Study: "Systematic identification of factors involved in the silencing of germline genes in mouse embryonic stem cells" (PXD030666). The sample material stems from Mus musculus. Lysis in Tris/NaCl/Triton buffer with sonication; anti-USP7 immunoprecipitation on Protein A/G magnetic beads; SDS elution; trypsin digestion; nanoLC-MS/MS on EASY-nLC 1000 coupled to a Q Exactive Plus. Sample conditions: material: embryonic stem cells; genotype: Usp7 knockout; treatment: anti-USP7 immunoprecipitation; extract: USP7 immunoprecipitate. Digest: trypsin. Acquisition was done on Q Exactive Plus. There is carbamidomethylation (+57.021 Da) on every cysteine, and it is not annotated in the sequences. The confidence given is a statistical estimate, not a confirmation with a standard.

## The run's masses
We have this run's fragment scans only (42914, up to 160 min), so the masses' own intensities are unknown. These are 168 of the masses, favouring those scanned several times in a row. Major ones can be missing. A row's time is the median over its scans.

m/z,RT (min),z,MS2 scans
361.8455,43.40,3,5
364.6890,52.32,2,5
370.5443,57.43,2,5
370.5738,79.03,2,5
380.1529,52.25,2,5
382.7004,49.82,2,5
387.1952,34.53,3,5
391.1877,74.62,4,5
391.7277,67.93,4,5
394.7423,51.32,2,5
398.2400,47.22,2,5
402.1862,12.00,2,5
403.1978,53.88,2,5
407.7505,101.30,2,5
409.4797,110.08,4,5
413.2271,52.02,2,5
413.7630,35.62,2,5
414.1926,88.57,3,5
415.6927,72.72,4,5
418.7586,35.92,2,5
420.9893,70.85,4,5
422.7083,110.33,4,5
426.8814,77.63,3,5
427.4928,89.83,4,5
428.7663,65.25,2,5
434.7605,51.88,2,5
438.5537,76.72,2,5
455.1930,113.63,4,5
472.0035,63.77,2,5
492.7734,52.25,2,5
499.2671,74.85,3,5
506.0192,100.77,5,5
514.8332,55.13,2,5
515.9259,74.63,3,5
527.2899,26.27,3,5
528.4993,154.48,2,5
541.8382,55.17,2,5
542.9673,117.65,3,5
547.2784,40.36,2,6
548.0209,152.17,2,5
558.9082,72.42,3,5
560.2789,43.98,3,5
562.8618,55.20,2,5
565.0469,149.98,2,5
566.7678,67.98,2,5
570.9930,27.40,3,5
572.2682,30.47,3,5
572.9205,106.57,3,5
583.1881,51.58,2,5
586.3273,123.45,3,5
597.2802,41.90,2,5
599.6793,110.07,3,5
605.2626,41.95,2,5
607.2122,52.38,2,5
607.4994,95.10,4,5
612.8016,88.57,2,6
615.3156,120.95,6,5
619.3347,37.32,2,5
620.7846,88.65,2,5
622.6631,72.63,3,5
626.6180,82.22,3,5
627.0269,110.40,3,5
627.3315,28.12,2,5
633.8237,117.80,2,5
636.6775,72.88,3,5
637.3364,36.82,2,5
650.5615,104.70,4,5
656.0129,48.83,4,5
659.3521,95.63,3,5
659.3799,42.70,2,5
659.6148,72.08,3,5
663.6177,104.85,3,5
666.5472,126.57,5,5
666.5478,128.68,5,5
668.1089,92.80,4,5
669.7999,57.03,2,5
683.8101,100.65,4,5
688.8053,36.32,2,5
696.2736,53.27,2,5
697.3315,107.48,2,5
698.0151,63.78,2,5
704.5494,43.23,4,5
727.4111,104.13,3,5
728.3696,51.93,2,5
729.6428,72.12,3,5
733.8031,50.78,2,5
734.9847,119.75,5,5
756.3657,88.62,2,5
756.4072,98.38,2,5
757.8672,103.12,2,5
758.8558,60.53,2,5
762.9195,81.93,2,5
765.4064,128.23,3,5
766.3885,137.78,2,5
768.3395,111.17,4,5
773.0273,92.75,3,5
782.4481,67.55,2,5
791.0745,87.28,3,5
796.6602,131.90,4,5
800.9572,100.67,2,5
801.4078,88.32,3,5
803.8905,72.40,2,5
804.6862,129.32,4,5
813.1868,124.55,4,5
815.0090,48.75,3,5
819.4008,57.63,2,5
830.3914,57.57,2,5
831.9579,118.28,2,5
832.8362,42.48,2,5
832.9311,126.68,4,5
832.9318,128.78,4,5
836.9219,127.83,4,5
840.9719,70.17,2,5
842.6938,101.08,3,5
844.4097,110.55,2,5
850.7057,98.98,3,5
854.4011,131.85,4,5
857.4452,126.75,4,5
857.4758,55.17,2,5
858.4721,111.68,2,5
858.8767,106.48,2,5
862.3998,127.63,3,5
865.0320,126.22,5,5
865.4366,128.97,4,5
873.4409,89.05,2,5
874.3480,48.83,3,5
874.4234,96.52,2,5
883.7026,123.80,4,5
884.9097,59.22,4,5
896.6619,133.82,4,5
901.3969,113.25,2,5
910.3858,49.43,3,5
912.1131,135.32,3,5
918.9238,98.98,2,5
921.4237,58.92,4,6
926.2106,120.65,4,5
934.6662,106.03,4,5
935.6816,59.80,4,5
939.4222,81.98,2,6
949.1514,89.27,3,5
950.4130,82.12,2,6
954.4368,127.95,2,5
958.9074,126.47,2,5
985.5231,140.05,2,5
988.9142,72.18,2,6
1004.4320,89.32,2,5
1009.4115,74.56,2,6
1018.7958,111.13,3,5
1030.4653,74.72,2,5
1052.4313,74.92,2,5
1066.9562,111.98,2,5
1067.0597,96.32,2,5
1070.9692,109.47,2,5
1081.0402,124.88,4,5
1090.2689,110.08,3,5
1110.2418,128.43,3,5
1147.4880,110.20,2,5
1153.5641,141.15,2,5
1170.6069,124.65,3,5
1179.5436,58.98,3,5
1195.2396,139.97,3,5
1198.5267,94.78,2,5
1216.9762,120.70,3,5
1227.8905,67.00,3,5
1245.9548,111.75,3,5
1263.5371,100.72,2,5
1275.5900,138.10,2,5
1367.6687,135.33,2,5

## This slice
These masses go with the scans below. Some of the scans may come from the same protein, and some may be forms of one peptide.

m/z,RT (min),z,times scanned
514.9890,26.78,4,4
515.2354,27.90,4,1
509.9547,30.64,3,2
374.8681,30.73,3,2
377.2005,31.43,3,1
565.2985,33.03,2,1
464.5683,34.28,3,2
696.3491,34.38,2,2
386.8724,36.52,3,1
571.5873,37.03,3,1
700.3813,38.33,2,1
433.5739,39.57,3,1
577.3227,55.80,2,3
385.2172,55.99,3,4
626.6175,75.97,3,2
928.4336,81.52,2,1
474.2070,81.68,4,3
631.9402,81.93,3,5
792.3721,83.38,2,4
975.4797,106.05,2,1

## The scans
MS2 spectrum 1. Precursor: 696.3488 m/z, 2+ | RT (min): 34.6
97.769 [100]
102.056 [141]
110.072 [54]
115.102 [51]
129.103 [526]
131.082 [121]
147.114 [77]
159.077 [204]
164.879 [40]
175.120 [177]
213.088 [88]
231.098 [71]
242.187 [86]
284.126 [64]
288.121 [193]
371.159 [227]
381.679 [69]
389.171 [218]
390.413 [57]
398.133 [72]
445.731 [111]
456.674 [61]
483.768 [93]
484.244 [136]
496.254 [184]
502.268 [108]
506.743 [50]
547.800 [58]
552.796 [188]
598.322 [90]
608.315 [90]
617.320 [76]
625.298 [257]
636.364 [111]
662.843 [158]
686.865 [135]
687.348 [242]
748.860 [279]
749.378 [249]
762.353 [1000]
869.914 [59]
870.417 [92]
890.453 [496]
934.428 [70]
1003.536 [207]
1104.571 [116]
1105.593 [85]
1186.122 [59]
Annotation:
102.056	imm(E)
110.072	imm(H)
131.082	a2
159.077	b2
175.120	y1
213.088	int ET-H2O
231.098	int ET
242.187	int LK
288.121	b3
371.159	b4-H2O
381.679	y6^2
389.171	b4
445.731	y7^2
484.244	b9^2
496.254	y4
502.268	y8^2
552.796	y9^2
608.315	y10-H2O^2
617.320	y10^2
625.298	y5
687.348	precursor-H2O^2
762.353	y6
890.453	y7
1003.536	y8
1104.571	y9
Rank 1: SAETLKHEASYR 99%
Source protein: Protein CASC3 (Casc3, Q8K3W3)

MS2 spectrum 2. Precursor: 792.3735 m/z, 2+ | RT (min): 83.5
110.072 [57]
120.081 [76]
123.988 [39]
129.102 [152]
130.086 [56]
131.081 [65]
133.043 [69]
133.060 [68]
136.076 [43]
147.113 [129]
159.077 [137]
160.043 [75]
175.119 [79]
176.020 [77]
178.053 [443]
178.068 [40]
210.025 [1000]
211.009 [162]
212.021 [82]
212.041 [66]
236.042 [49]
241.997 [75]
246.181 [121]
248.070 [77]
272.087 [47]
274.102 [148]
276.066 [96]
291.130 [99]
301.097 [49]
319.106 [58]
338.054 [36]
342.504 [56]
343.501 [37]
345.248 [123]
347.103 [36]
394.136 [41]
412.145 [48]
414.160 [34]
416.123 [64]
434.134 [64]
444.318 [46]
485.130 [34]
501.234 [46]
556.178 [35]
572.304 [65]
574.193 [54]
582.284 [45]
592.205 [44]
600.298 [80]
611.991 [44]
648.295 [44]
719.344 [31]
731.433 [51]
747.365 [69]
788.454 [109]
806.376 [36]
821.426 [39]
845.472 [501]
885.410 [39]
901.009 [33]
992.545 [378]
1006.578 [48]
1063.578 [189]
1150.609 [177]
Annotation:
129.102	y1-H2O
130.086	y1-NH3
133.043	imm(C(cam))
147.113	y1
248.070	a2
276.066	b2
319.106	a3
347.103	b3
416.123	b4-H2O
434.134	b4
574.193	b6-H2O
592.205	b6
992.545	y9
1063.578	y10
1150.609	y11
Rank 1: DCASSAQKSSLSSQK 80%; alternatively another sequence or form 20%
Source protein: Centrosomal protein of 72 kDa (Cep72, Q9D3R3), if the peptide is right

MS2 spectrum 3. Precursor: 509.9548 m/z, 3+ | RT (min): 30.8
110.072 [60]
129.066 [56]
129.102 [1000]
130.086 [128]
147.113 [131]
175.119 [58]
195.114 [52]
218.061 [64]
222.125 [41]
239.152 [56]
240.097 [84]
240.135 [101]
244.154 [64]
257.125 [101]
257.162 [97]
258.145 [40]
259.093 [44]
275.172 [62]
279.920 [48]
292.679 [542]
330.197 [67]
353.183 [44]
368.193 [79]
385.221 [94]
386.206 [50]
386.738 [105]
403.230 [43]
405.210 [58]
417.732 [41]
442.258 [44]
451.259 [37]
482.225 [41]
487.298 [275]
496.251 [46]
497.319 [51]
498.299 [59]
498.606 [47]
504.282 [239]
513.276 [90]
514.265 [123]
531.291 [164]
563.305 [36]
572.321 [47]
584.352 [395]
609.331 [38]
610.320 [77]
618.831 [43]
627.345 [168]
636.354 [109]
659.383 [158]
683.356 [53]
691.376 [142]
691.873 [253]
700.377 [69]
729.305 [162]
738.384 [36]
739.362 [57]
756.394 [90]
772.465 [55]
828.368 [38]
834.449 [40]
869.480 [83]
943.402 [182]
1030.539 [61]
Annotation:
129.102	y1-H2O
130.086	y1-NH3
147.113	y1
239.152	b2-H2O
240.135	b2-NH3
257.125	int QQ
257.162	b2
258.145	y2-NH3
259.093	int EE
275.172	y2
330.197	y5^2
368.193	b3-NH3
385.221	b3
386.206	y3-NH3
386.738	y6^2
403.230	y3
442.258	y7-H2O^2
451.259	y7^2
498.299	b4
504.282	precursor-NH3^3
513.276	y4-H2O
514.265	y4-NH3
531.291	y4
572.321	y9^2
609.331	b5-H2O
610.320	b5-NH3
618.831	b10-NH3^2
627.345	b5
636.354	y10^2
659.383	y5
691.376	b11^2
691.873	y11-NH3^2
700.377	y11^2
738.384	b6-H2O
739.362	b6-NH3
756.394	b6
772.465	y6
869.480	b7
1030.539	y8
Rank 1: KQQLEELKQQQK 99%
Source protein: Guanine nucleotide-binding protein-like 3 (Gnl3, Q8CI11)
Likely also present: KGPSEDDVDPPKSR, charge 3, m/z 509.59; its peaks: y1 175.119, y4 487.298, y5 584.352, b7 729.305, b9 943.402

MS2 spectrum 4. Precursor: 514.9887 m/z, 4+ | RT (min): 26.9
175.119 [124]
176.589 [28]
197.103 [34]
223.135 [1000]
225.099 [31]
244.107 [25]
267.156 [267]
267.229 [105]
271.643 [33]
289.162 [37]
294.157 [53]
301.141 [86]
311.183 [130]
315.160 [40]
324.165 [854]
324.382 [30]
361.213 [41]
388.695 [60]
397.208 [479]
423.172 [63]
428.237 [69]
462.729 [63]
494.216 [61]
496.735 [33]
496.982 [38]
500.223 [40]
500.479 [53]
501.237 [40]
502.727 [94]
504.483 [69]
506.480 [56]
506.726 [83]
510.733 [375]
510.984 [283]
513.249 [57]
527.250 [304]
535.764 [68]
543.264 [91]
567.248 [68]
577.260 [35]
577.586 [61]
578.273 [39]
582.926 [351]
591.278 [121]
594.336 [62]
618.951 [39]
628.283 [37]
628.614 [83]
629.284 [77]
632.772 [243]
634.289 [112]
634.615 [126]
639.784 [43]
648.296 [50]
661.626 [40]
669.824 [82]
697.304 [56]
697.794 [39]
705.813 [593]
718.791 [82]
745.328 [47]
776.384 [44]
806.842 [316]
Annotation:
175.119	y1
223.135	y3^2
271.643	y4-H2O^2
294.157	b3-NH3
311.183	b3
315.160	y5-H2O^2
324.165	y5^2
388.695	b8-NH3^2
397.208	b8^2
428.237	y3-NH3
462.729	b9^2
494.216	y8-NH3^2
502.727	y8^2
510.733	precursor-NH3^4
510.984	precursor-NH3^4 iso1
527.250	b10^2
543.264	y4-NH3
567.248	y9^2
582.926	y15^3
591.278	b11^2
628.283	b17^3
628.614	b17^3 iso1
632.772	y10^2
639.784	b12-NH3^2
648.296	b12^2
697.304	b13-NH3^2
705.813	b13^2
718.791	y12^2
745.328	y6-NH3
776.384	b8-NH3
806.842	b15^2
Rank 1: GPRPGRGDMEQNDSDNRR 99%
Source protein: Ras GTPase-activating protein-binding protein 2 (G3bp2, P97379)

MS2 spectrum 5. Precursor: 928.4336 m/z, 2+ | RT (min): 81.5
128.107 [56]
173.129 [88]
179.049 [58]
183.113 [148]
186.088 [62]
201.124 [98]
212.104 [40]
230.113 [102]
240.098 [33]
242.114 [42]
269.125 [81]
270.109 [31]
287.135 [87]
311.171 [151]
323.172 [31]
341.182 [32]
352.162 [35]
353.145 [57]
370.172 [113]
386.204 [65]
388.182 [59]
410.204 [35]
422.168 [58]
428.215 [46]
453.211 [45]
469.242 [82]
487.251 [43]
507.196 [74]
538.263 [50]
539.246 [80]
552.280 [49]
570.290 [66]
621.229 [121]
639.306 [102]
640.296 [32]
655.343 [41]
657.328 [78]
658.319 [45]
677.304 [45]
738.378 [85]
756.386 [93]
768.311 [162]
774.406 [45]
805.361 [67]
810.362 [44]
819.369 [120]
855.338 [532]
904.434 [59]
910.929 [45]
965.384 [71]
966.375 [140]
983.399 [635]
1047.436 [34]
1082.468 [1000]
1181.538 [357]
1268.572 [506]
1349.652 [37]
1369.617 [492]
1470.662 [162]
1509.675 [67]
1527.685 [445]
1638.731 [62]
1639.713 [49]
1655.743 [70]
Annotation:
173.129	a2
179.049	y1
183.113	b2-H2O
186.088	int QG
201.124	b2
212.104	int TQ-H2O
230.113	int TQ
269.125	int TQG-H2O
287.135	int TQG
311.171	b3-H2O
386.204	b4
388.182	int TQGT
469.242	b5-H2O
487.251	b5
507.196	y4
570.290	b6-H2O
756.386	b8-H2O
768.311	y6
774.406	b8
819.369	y15-H2O^2
855.338	y7
965.384	y8-H2O
966.375	y8-NH3
983.399	y8
1082.468	y9
1181.538	y10
1268.572	y11
1369.617	y12
1470.662	y13
1509.675	y14-H2O
1527.685	y14
1638.731	y15-NH3
1655.743	y15
Rank 1: VTQGTTSVVQSFNRGDC 99%

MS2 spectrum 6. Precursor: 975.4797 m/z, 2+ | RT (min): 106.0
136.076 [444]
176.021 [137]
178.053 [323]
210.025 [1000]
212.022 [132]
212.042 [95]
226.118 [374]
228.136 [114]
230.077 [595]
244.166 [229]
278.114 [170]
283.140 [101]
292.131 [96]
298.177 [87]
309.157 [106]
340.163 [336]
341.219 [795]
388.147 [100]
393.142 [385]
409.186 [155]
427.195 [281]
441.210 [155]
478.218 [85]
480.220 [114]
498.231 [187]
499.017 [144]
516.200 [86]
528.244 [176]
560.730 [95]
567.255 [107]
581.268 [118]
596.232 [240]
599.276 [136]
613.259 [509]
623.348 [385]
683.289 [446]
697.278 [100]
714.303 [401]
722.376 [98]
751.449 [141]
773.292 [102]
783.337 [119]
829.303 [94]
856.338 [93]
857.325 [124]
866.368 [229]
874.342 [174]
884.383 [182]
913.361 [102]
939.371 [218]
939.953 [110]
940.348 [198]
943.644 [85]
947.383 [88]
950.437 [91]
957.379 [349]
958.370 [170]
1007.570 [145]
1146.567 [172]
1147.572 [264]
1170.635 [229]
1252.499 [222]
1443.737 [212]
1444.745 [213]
Annotation:
136.076	imm(Y)
244.166	y2
341.219	y3
623.348	y6
722.376	y12^2
751.449	y7
1007.570	y9
1170.635	y10
1443.737	y12
1444.745	y12 iso1
Rank 1: DDYLSWYQQKPGQPPK 65%; alternatively another sequence or form 35%

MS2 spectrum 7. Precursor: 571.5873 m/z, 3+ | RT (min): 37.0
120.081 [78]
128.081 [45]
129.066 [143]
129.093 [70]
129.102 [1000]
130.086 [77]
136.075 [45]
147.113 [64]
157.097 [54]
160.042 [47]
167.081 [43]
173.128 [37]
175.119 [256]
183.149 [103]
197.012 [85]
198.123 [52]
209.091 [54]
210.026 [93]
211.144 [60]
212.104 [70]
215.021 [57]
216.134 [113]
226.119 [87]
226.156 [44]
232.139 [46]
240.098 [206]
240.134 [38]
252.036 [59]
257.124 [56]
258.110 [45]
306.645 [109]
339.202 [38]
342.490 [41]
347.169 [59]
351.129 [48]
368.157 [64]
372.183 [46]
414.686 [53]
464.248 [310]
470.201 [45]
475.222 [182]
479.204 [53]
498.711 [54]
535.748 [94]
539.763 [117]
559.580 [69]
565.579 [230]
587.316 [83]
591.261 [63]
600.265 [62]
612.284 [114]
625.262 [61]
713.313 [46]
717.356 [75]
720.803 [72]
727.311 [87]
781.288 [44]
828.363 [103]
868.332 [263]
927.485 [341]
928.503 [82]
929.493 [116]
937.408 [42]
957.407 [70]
Annotation:
175.119	y1
240.098	b2-NH3
257.124	b2
306.645	y6^2
347.169	y3
368.157	b3-NH3
414.686	y8^2
470.201	y9-H2O^2
475.222	y5
479.204	y9^2
535.748	y10^2
565.579	precursor-H2O^3
591.261	y11-H2O^2
600.265	y11^2
612.284	y6
625.262	b5-H2O
727.311	y7
828.363	y8
957.407	y9
Rank 1: QQQEELETDHGAGDR 99%
Source protein: Bystin (Bysl, O54825)

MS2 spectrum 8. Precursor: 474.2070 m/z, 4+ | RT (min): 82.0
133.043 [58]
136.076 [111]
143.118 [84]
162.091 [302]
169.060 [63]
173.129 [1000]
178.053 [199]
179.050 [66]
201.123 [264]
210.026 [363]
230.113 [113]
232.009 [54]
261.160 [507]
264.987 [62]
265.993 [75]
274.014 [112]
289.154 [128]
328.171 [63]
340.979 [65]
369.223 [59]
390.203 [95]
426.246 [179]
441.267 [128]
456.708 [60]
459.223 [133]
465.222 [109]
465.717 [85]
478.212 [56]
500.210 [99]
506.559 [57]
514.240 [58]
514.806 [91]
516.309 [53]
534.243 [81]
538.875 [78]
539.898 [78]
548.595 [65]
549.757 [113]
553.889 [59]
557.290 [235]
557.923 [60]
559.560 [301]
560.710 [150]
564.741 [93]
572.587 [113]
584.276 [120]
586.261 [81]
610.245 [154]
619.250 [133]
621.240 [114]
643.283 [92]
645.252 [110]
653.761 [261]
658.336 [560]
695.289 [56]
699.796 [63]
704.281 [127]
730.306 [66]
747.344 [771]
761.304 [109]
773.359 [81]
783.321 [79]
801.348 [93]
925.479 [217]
Annotation:
133.043	imm(C(cam))
173.129	a2
179.050	y1
201.123	b2
328.171	int NRG
560.710	y9^2
610.245	y10^2
645.252	y11-NH3^2
653.761	y11^2
704.281	y12^2
783.321	y14^2
Rank 1: VTQGTTSVVQSFNRGDC with a calcium ion in place of two protons (+37.947 Da); the site is not settled 40%; alternatively another sequence or form 60%

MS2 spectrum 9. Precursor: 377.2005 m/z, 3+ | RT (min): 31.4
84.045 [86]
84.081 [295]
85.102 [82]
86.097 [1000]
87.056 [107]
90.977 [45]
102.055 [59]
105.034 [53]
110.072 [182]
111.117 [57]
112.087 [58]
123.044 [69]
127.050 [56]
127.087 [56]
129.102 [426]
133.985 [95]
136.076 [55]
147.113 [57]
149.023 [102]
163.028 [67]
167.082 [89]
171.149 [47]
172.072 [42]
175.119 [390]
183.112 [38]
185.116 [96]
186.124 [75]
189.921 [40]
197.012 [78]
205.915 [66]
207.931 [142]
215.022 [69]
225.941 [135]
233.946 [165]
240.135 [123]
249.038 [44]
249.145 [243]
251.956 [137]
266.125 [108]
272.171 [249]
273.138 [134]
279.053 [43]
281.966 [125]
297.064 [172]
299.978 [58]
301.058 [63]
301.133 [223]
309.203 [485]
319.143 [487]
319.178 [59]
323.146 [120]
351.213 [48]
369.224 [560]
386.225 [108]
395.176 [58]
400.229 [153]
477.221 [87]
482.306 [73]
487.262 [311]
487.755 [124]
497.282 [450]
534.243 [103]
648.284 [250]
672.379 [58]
Annotation:
84.045	imm(Q-NH3)
86.097	imm(L/I)
87.056	imm(N)
110.072	imm(H)
112.087	imm(R-NH3)
175.119	y1
185.116	y3^2
266.125	b2
272.171	y2
323.146	b3
351.213	y3-H2O
369.224	y3
477.221	b5
482.306	y4
534.243	b6
648.284	b7
Rank 1: HQGPGGNLPPR 99%
Source protein: Protein CASC3 (Casc3, Q8K3W3)

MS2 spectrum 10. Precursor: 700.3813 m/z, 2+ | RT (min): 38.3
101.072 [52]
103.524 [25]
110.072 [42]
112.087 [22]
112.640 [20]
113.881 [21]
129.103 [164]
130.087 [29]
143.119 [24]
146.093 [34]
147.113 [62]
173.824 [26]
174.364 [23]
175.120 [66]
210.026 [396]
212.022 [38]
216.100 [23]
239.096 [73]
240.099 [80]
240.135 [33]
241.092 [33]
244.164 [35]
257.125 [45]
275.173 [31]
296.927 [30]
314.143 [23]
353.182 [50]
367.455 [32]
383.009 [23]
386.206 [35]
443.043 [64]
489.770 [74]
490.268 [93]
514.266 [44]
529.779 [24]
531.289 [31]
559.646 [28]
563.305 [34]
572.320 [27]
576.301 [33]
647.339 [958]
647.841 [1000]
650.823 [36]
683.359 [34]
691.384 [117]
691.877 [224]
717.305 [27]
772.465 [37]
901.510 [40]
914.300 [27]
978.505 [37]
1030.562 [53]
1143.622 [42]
Relative to scan 3, this peptide measures about 128.09 Da lighter. The peaks in common include that scan's y1, y2, y4, y6, y8 and y9^2. Moved by the same mass: scan 3's b3 to 257.125 (b2 here).
Annotation:
101.072	a1
129.103	y1-H2O
130.087	y1-NH3
147.113	y1
240.099	b2-NH3
257.125	b2
275.173	y2
353.182	b3-NH3
386.206	y3-NH3
490.268	b8-H2O^2
514.266	y4-NH3
531.289	y4
563.305	b9^2
572.320	y9^2
691.384	precursor-H2O^2
691.877	precursor-NH3^2
772.465	y6
901.510	y7
1030.562	y8
1143.622	y9
Rank 1: QQLEELKQQQK 99%
Source protein: Guanine nucleotide-binding protein-like 3 (Gnl3, Q8CI11)

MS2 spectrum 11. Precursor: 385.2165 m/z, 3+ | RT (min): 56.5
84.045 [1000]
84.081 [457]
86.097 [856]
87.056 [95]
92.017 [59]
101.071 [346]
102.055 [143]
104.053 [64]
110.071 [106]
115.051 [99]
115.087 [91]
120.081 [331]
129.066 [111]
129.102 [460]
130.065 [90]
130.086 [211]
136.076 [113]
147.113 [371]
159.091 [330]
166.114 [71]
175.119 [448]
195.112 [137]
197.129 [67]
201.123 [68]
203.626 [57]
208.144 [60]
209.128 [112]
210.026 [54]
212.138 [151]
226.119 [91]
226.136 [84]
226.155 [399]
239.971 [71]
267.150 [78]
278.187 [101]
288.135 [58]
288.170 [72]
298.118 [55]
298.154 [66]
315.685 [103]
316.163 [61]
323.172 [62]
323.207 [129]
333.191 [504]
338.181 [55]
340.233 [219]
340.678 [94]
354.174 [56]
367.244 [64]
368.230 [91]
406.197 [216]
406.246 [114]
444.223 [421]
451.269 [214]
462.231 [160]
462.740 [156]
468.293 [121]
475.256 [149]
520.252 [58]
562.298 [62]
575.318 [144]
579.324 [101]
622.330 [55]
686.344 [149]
Annotation:
84.045	imm(E-H2O)
84.081	imm(K-NH3)
86.097	imm(L/I)
101.071	imm(Q)
102.055	imm(E)
129.102	y1-H2O
130.086	y1-NH3
147.113	y1
159.091	imm(W)
208.144	b2-H2O
209.128	b2-NH3
226.136	b4^2
226.155	b2
316.163	y2-NH3
323.172	int PPQ
323.207	b3
333.191	y2
354.174	int PQQ
444.223	y3-H2O
451.269	b4
462.231	y3
562.298	b5-NH3
575.318	y4
579.324	b5
686.344	y5-NH3
Rank 1: KPPQQLEWK 99%
Source protein: Advanced glycosylation end product-specific receptor (Ager, Q62151)

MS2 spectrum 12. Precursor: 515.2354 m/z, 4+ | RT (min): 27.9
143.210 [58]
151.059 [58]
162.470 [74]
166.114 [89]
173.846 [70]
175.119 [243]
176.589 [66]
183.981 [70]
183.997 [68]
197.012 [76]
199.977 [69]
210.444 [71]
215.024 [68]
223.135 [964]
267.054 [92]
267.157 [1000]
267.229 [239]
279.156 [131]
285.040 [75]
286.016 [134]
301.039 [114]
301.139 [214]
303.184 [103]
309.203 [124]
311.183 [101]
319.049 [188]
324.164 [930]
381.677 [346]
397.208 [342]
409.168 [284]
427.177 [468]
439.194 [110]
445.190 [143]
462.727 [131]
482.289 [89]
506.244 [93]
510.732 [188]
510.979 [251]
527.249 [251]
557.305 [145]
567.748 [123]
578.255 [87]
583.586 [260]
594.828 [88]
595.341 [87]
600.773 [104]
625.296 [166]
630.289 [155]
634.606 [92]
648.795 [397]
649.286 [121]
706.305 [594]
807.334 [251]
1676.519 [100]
Against scan 4, this peptide measures about 0.99 Da heavier. Shared peaks include that scan's b3, b8^2, b9^2, b10^2, y1, y3^2 and y5^2. Shifted by that mass, divided by the ion's charge: scan 4's b12^2 to 648.795, b13^2 to 706.305, b15^2 to 807.334, y9^2 to 567.748.
Annotation:
166.114	y2^2
175.119	y1
223.135	y3^2
311.183	b3
324.164	y5^2
381.677	y6^2
397.208	b8^2
439.194	y7^2
462.727	b9^2
510.732	precursor-H2O^4
510.979	precursor-NH3^4
527.249	b10^2
567.748	y9^2
648.795	b12^2
706.305	b13^2
807.334	b15^2
Rank 1: GPRPGRGDMEQN(+0.98)DSDNRR 98%
Source protein: Ras GTPase-activating protein-binding protein 2 (G3bp2, P97379)

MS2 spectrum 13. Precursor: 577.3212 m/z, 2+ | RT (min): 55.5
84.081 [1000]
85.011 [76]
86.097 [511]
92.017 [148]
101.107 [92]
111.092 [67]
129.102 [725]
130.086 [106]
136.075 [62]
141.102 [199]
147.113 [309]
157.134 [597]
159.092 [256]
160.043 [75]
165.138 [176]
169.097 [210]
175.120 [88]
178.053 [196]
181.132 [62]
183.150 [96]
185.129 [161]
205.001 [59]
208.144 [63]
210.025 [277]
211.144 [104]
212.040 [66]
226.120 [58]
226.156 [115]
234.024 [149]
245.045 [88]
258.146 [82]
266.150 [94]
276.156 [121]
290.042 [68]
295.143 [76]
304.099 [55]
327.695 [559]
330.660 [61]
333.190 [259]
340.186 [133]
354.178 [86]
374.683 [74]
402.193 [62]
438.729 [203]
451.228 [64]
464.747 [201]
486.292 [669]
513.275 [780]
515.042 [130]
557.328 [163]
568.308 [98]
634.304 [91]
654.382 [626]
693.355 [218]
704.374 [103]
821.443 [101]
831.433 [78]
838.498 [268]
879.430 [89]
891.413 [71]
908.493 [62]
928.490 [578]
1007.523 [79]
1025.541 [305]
The same neutral mass as scan 11, at another charge. Shared peaks include scan 11's b2, y1 and y2.
Annotation:
84.081	imm(K-NH3)
86.097	imm(L/I)
101.107	a1
129.102	y1-H2O
130.086	y1-NH3
147.113	y1
159.092	imm(W)
208.144	b2-H2O
226.156	b2
333.190	y2
354.178	int PQQ
451.228	int PPQQ
464.747	y7^2
513.275	y8^2
568.308	precursor-H2O^2
693.355	int PPQQLE
821.443	b7
831.433	y6
928.490	y7
1007.523	b8
1025.541	y8
Rank 1: KPPQQLEWK 98%
Source protein: Advanced glycosylation end product-specific receptor (Ager, Q62151)

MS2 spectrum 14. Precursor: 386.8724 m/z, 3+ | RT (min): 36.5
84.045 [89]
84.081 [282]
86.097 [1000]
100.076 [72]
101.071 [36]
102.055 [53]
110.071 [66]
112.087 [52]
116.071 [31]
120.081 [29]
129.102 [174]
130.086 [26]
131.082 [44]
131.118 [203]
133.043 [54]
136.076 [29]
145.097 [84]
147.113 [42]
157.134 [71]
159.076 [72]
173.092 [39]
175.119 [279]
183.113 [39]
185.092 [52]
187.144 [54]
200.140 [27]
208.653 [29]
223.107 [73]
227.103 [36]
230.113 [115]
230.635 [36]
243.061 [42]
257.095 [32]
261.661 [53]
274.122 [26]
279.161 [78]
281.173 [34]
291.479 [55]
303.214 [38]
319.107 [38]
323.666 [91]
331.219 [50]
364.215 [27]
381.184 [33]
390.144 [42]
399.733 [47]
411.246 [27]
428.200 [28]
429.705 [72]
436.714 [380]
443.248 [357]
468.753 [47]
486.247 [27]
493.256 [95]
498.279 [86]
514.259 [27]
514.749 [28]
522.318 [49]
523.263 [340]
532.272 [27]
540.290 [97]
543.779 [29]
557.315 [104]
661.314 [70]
Annotation:
84.045	imm(E-H2O)
86.097	imm(L/I)
102.055	imm(E)
112.087	imm(R-NH3)
131.082	int SA-CO
133.043	imm(C(cam))
159.076	int SA
175.119	y1
227.103	int PE
230.113	int SAA
230.635	y3^2
274.122	b2
279.161	y4^2
319.107	int CSA
331.219	y2
364.215	y6^2
390.144	int CSAA
399.733	y7^2
443.248	y8^2
514.259	y9-H2O^2
514.749	y9-NH3^2
523.263	y9^2
540.290	y4-NH3
557.315	y4
Rank 1: LCSAAVPERR 99%
Source protein: Centrosomal protein of 72 kDa (Cep72, Q9D3R3)

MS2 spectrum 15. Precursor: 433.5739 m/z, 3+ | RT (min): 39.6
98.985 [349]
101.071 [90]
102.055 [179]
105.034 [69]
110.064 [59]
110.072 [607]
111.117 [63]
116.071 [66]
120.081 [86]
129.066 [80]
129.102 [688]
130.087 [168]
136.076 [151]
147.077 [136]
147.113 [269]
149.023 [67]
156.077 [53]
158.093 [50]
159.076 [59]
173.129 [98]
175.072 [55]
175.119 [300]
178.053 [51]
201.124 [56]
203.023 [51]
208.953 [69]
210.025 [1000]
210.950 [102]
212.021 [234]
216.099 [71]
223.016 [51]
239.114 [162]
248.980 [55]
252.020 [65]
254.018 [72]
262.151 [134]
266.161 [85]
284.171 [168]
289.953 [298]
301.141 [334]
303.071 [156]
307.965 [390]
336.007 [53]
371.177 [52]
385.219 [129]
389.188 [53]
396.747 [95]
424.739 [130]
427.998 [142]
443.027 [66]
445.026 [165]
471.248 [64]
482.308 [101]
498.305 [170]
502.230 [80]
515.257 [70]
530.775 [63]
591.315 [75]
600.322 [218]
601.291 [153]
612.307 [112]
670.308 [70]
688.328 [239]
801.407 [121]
Annotation:
102.055	imm(E)
110.072	imm(H)
129.102	y1-H2O
130.087	y1-NH3
147.113	y1
173.129	a2
201.124	b2
266.161	y2-H2O
284.171	y2
385.219	y3
498.305	y4
591.315	y10-H2O^2
600.322	y10^2
601.291	b5
670.308	b6-H2O
688.328	b6
801.407	b7
Rank 1: VTREDSLLTHK 99%
Source protein: Band 4.1-like protein 5 (Epb41l5, Q8BGS1)

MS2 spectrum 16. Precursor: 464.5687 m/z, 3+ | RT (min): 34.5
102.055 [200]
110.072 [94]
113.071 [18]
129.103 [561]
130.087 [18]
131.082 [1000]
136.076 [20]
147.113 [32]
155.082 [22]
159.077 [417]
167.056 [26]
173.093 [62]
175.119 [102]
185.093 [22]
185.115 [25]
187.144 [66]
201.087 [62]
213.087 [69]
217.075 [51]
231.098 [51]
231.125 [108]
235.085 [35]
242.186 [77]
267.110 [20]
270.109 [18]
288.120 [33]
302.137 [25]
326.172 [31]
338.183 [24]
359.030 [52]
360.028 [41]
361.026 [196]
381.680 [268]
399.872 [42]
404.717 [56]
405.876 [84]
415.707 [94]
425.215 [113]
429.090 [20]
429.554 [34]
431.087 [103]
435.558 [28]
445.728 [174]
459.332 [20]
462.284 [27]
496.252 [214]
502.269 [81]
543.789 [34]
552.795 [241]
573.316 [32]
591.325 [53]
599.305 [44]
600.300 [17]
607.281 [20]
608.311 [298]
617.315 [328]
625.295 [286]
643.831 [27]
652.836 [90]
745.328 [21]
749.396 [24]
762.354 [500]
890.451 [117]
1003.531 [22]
The same neutral mass as scan 1, at another charge and at about the same time. Recurring here: scan 1's y6, y6^2, y7, y7^2, y8, y8^2, y9^2 and y10^2.
Annotation:
102.055	imm(E)
110.072	imm(H)
131.082	a2
136.076	imm(Y)
159.077	b2
173.093	int AE-CO
175.119	y1
201.087	int AE
213.087	int ET-H2O
231.098	int ET
242.186	int LK
267.110	int HE
270.109	b3-H2O
288.120	b3
302.137	int AET
338.183	y2
381.680	y6^2
425.215	y3
435.558	y11^3
445.728	y7^2
496.252	y4
502.269	y8^2
543.789	y9-H2O^2
552.795	y9^2
607.281	y5-H2O
608.311	y10-H2O^2
617.315	y10^2
625.295	y5
643.831	y11-H2O^2
652.836	y11^2
745.328	y6-NH3
749.396	b7-H2O
762.354	y6
890.451	y7
1003.531	y8
Rank 1: SAETLKHEASYR 99%
Source protein: Protein CASC3 (Casc3, Q8K3W3)

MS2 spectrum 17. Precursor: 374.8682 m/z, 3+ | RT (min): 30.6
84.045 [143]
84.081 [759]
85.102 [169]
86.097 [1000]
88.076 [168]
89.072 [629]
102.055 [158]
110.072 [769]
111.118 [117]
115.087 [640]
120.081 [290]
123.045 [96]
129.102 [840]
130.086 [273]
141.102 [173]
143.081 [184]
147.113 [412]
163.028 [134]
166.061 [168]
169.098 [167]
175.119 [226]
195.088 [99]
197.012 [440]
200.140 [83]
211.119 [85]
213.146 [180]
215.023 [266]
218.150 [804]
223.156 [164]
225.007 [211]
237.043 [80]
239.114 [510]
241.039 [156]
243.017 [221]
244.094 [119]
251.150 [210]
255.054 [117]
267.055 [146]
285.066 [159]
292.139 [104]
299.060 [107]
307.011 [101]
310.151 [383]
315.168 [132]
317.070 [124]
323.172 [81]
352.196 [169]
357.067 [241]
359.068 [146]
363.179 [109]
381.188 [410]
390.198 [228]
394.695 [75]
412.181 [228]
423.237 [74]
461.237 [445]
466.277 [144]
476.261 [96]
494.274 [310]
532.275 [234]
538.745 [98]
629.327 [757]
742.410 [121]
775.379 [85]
Annotation:
84.081	imm(K-NH3)
86.097	imm(L/I)
110.072	imm(H)
115.087	a2
129.102	y1-H2O
130.086	y1-NH3
141.102	int PA-CO
143.081	b2
147.113	y1
169.098	int PA
200.140	y2-H2O
211.119	int TH-CO
218.150	y2
223.156	int HI-CO
239.114	int TH
244.094	int AGD
251.150	int HI
292.139	int ATH-H2O
310.151	int ATH
315.168	y7^2
352.196	int THI
363.179	b4-H2O
381.188	b4
390.198	y4
412.181	int PAAGD
423.237	int ATHI
461.237	y5
466.277	a5
476.261	b5-H2O
494.274	b5
532.275	y6
629.327	y7
742.410	y8
Rank 1: AATHIPAAGDAK 99%
Source protein: Band 4.1-like protein 5 (Epb41l5, Q8BGS1)

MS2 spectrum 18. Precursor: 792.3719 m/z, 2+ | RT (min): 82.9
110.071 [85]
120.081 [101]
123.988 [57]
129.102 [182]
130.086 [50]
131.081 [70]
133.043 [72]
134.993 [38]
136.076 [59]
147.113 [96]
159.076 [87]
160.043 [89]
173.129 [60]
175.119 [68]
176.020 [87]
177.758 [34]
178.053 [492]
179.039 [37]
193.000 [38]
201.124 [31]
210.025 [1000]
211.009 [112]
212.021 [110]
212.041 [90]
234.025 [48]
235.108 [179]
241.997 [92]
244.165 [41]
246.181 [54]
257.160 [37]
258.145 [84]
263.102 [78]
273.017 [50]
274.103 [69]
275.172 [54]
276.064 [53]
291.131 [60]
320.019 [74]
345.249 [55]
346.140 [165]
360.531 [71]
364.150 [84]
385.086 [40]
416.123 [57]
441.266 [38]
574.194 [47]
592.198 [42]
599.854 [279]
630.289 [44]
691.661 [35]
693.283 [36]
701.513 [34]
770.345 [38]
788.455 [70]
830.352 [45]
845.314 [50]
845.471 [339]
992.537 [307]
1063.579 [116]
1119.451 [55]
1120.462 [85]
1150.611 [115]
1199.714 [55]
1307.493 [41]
Annotation:
129.102	y1-H2O
130.086	y1-NH3
133.043	imm(C(cam))
147.113	y1
257.160	y2-H2O
258.145	y2-NH3
275.172	y2
276.064	b2
416.123	b4-H2O
574.194	b6-H2O
592.198	b6
830.352	b8-H2O
992.537	y9
1063.579	y10
1150.611	y11
Rank 1: DCASSAQKSSLSSQK 90%
Source protein: Centrosomal protein of 72 kDa (Cep72, Q9D3R3)

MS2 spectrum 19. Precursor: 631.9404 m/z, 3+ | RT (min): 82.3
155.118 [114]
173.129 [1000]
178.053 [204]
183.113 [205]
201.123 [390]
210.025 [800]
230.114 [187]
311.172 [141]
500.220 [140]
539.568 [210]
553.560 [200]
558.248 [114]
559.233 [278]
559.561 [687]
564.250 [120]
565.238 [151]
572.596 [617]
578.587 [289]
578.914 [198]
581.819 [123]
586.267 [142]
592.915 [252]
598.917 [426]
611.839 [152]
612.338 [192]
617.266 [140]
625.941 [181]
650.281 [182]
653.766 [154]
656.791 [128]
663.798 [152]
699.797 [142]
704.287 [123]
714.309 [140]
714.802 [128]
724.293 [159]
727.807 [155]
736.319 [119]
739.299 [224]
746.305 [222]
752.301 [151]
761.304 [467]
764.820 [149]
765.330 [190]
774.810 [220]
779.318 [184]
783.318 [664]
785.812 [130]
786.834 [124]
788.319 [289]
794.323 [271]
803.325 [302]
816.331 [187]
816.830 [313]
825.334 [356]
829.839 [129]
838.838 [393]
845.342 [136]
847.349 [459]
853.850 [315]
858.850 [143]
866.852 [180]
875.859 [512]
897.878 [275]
Annotation: nothing assigned
Rank 1: not identified

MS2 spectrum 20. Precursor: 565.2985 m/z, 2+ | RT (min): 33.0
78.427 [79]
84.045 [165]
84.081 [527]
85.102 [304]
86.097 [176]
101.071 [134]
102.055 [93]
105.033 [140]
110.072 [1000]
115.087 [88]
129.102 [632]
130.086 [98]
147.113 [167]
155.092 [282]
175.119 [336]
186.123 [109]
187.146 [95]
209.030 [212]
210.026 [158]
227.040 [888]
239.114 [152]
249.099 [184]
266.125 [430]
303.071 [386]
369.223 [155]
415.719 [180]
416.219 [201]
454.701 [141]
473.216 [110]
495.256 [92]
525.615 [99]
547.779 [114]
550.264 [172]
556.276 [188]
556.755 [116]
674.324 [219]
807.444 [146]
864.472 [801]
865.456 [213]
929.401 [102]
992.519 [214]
Same neutral mass as scan 9, at another charge, but 2 min later. The peaks in common include scan 9's b2, y1 and y3.
Annotation:
84.045	imm(Q-NH3)
86.097	imm(L/I)
101.071	imm(Q)
110.072	imm(H)
175.119	y1
239.114	b5^2
249.099	b2-NH3
266.125	b2
369.223	y3
807.444	y8
864.472	y9
992.519	y10
Rank 1: HQGPGGNLPPR 99%
Source protein: Protein CASC3 (Casc3, Q8K3W3)

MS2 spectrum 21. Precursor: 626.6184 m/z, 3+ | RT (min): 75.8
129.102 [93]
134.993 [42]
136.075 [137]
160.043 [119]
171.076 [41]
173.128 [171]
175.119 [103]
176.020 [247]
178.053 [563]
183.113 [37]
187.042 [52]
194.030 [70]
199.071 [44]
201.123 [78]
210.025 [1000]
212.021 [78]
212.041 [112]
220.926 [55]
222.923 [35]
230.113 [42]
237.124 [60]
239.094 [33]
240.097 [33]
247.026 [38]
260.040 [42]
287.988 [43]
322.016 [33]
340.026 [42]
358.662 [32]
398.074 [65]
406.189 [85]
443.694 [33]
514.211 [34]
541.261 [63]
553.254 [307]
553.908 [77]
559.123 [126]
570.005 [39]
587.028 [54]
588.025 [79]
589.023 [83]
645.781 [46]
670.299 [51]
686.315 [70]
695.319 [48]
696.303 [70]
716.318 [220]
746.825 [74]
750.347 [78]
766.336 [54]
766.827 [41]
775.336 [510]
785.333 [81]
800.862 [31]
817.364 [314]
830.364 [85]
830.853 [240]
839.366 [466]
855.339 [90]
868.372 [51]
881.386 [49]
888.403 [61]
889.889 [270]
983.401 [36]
Annotation: nothing assigned
Rank 1: unassigned

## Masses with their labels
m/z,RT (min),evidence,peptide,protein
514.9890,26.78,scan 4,GPRPGRGDMEQNDSDNRR,G3bp2
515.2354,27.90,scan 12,GPRPGRGDMEQN(+0.98)DSDNRR,G3bp2
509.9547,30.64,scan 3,KQQLEELKQQQK,Gnl3
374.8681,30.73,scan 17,AATHIPAAGDAK,Epb41l5
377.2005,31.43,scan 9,HQGPGGNLPPR,Casc3
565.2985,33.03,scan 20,HQGPGGNLPPR,Casc3
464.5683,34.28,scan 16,SAETLKHEASYR,Casc3
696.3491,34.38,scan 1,SAETLKHEASYR,Casc3
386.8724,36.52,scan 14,LCSAAVPERR,Cep72
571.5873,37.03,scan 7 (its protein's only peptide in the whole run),QQQEELETDHGAGDR,Bysl (rests on one peptide)
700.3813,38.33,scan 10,QQLEELKQQQK,Gnl3
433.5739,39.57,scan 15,VTREDSLLTHK,Epb41l5
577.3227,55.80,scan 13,KPPQQLEWK,Ager
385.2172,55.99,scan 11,KPPQQLEWK,Ager
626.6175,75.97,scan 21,unassigned,-
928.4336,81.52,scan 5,VTQGTTSVVQSFNRGDC,-
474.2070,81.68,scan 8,"VTQGTTSVVQSFNRGDC, carrying a calcium ion in place of two protons (+37.947 Da) at an undetermined site (only a guess)",-
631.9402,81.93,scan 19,unassigned,-
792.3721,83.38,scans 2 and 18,DCASSAQKSSLSSQK,Cep72
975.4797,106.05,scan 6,DDYLSWYQQKPGQPPK (uncertain),-

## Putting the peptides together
- Scans 1, 9, 16 and 20: 2 peptides of Protein CASC3 (Casc3, Q8K3W3). These scans cover residues 281-291 and 336-347 of its 698 residues.
- Scans 3 and 10: 2 peptides of Guanine nucleotide-binding protein-like 3 (Gnl3, Q8CI11). These scans cover residues 68-79 of its 538 residues.
- Scans 14 and 18: 2 peptides of Centrosomal protein of 72 kDa (Cep72, Q9D3R3). These scans cover residues 305-319 and 405-414 of its 646 residues. Scan 2 may belong here too.
- Scans 15 and 17: 2 peptides of Band 4.1-like protein 5 (Epb41l5, Q8BGS1). These scans cover residues 29-40 and 576-586 of its 731 residues.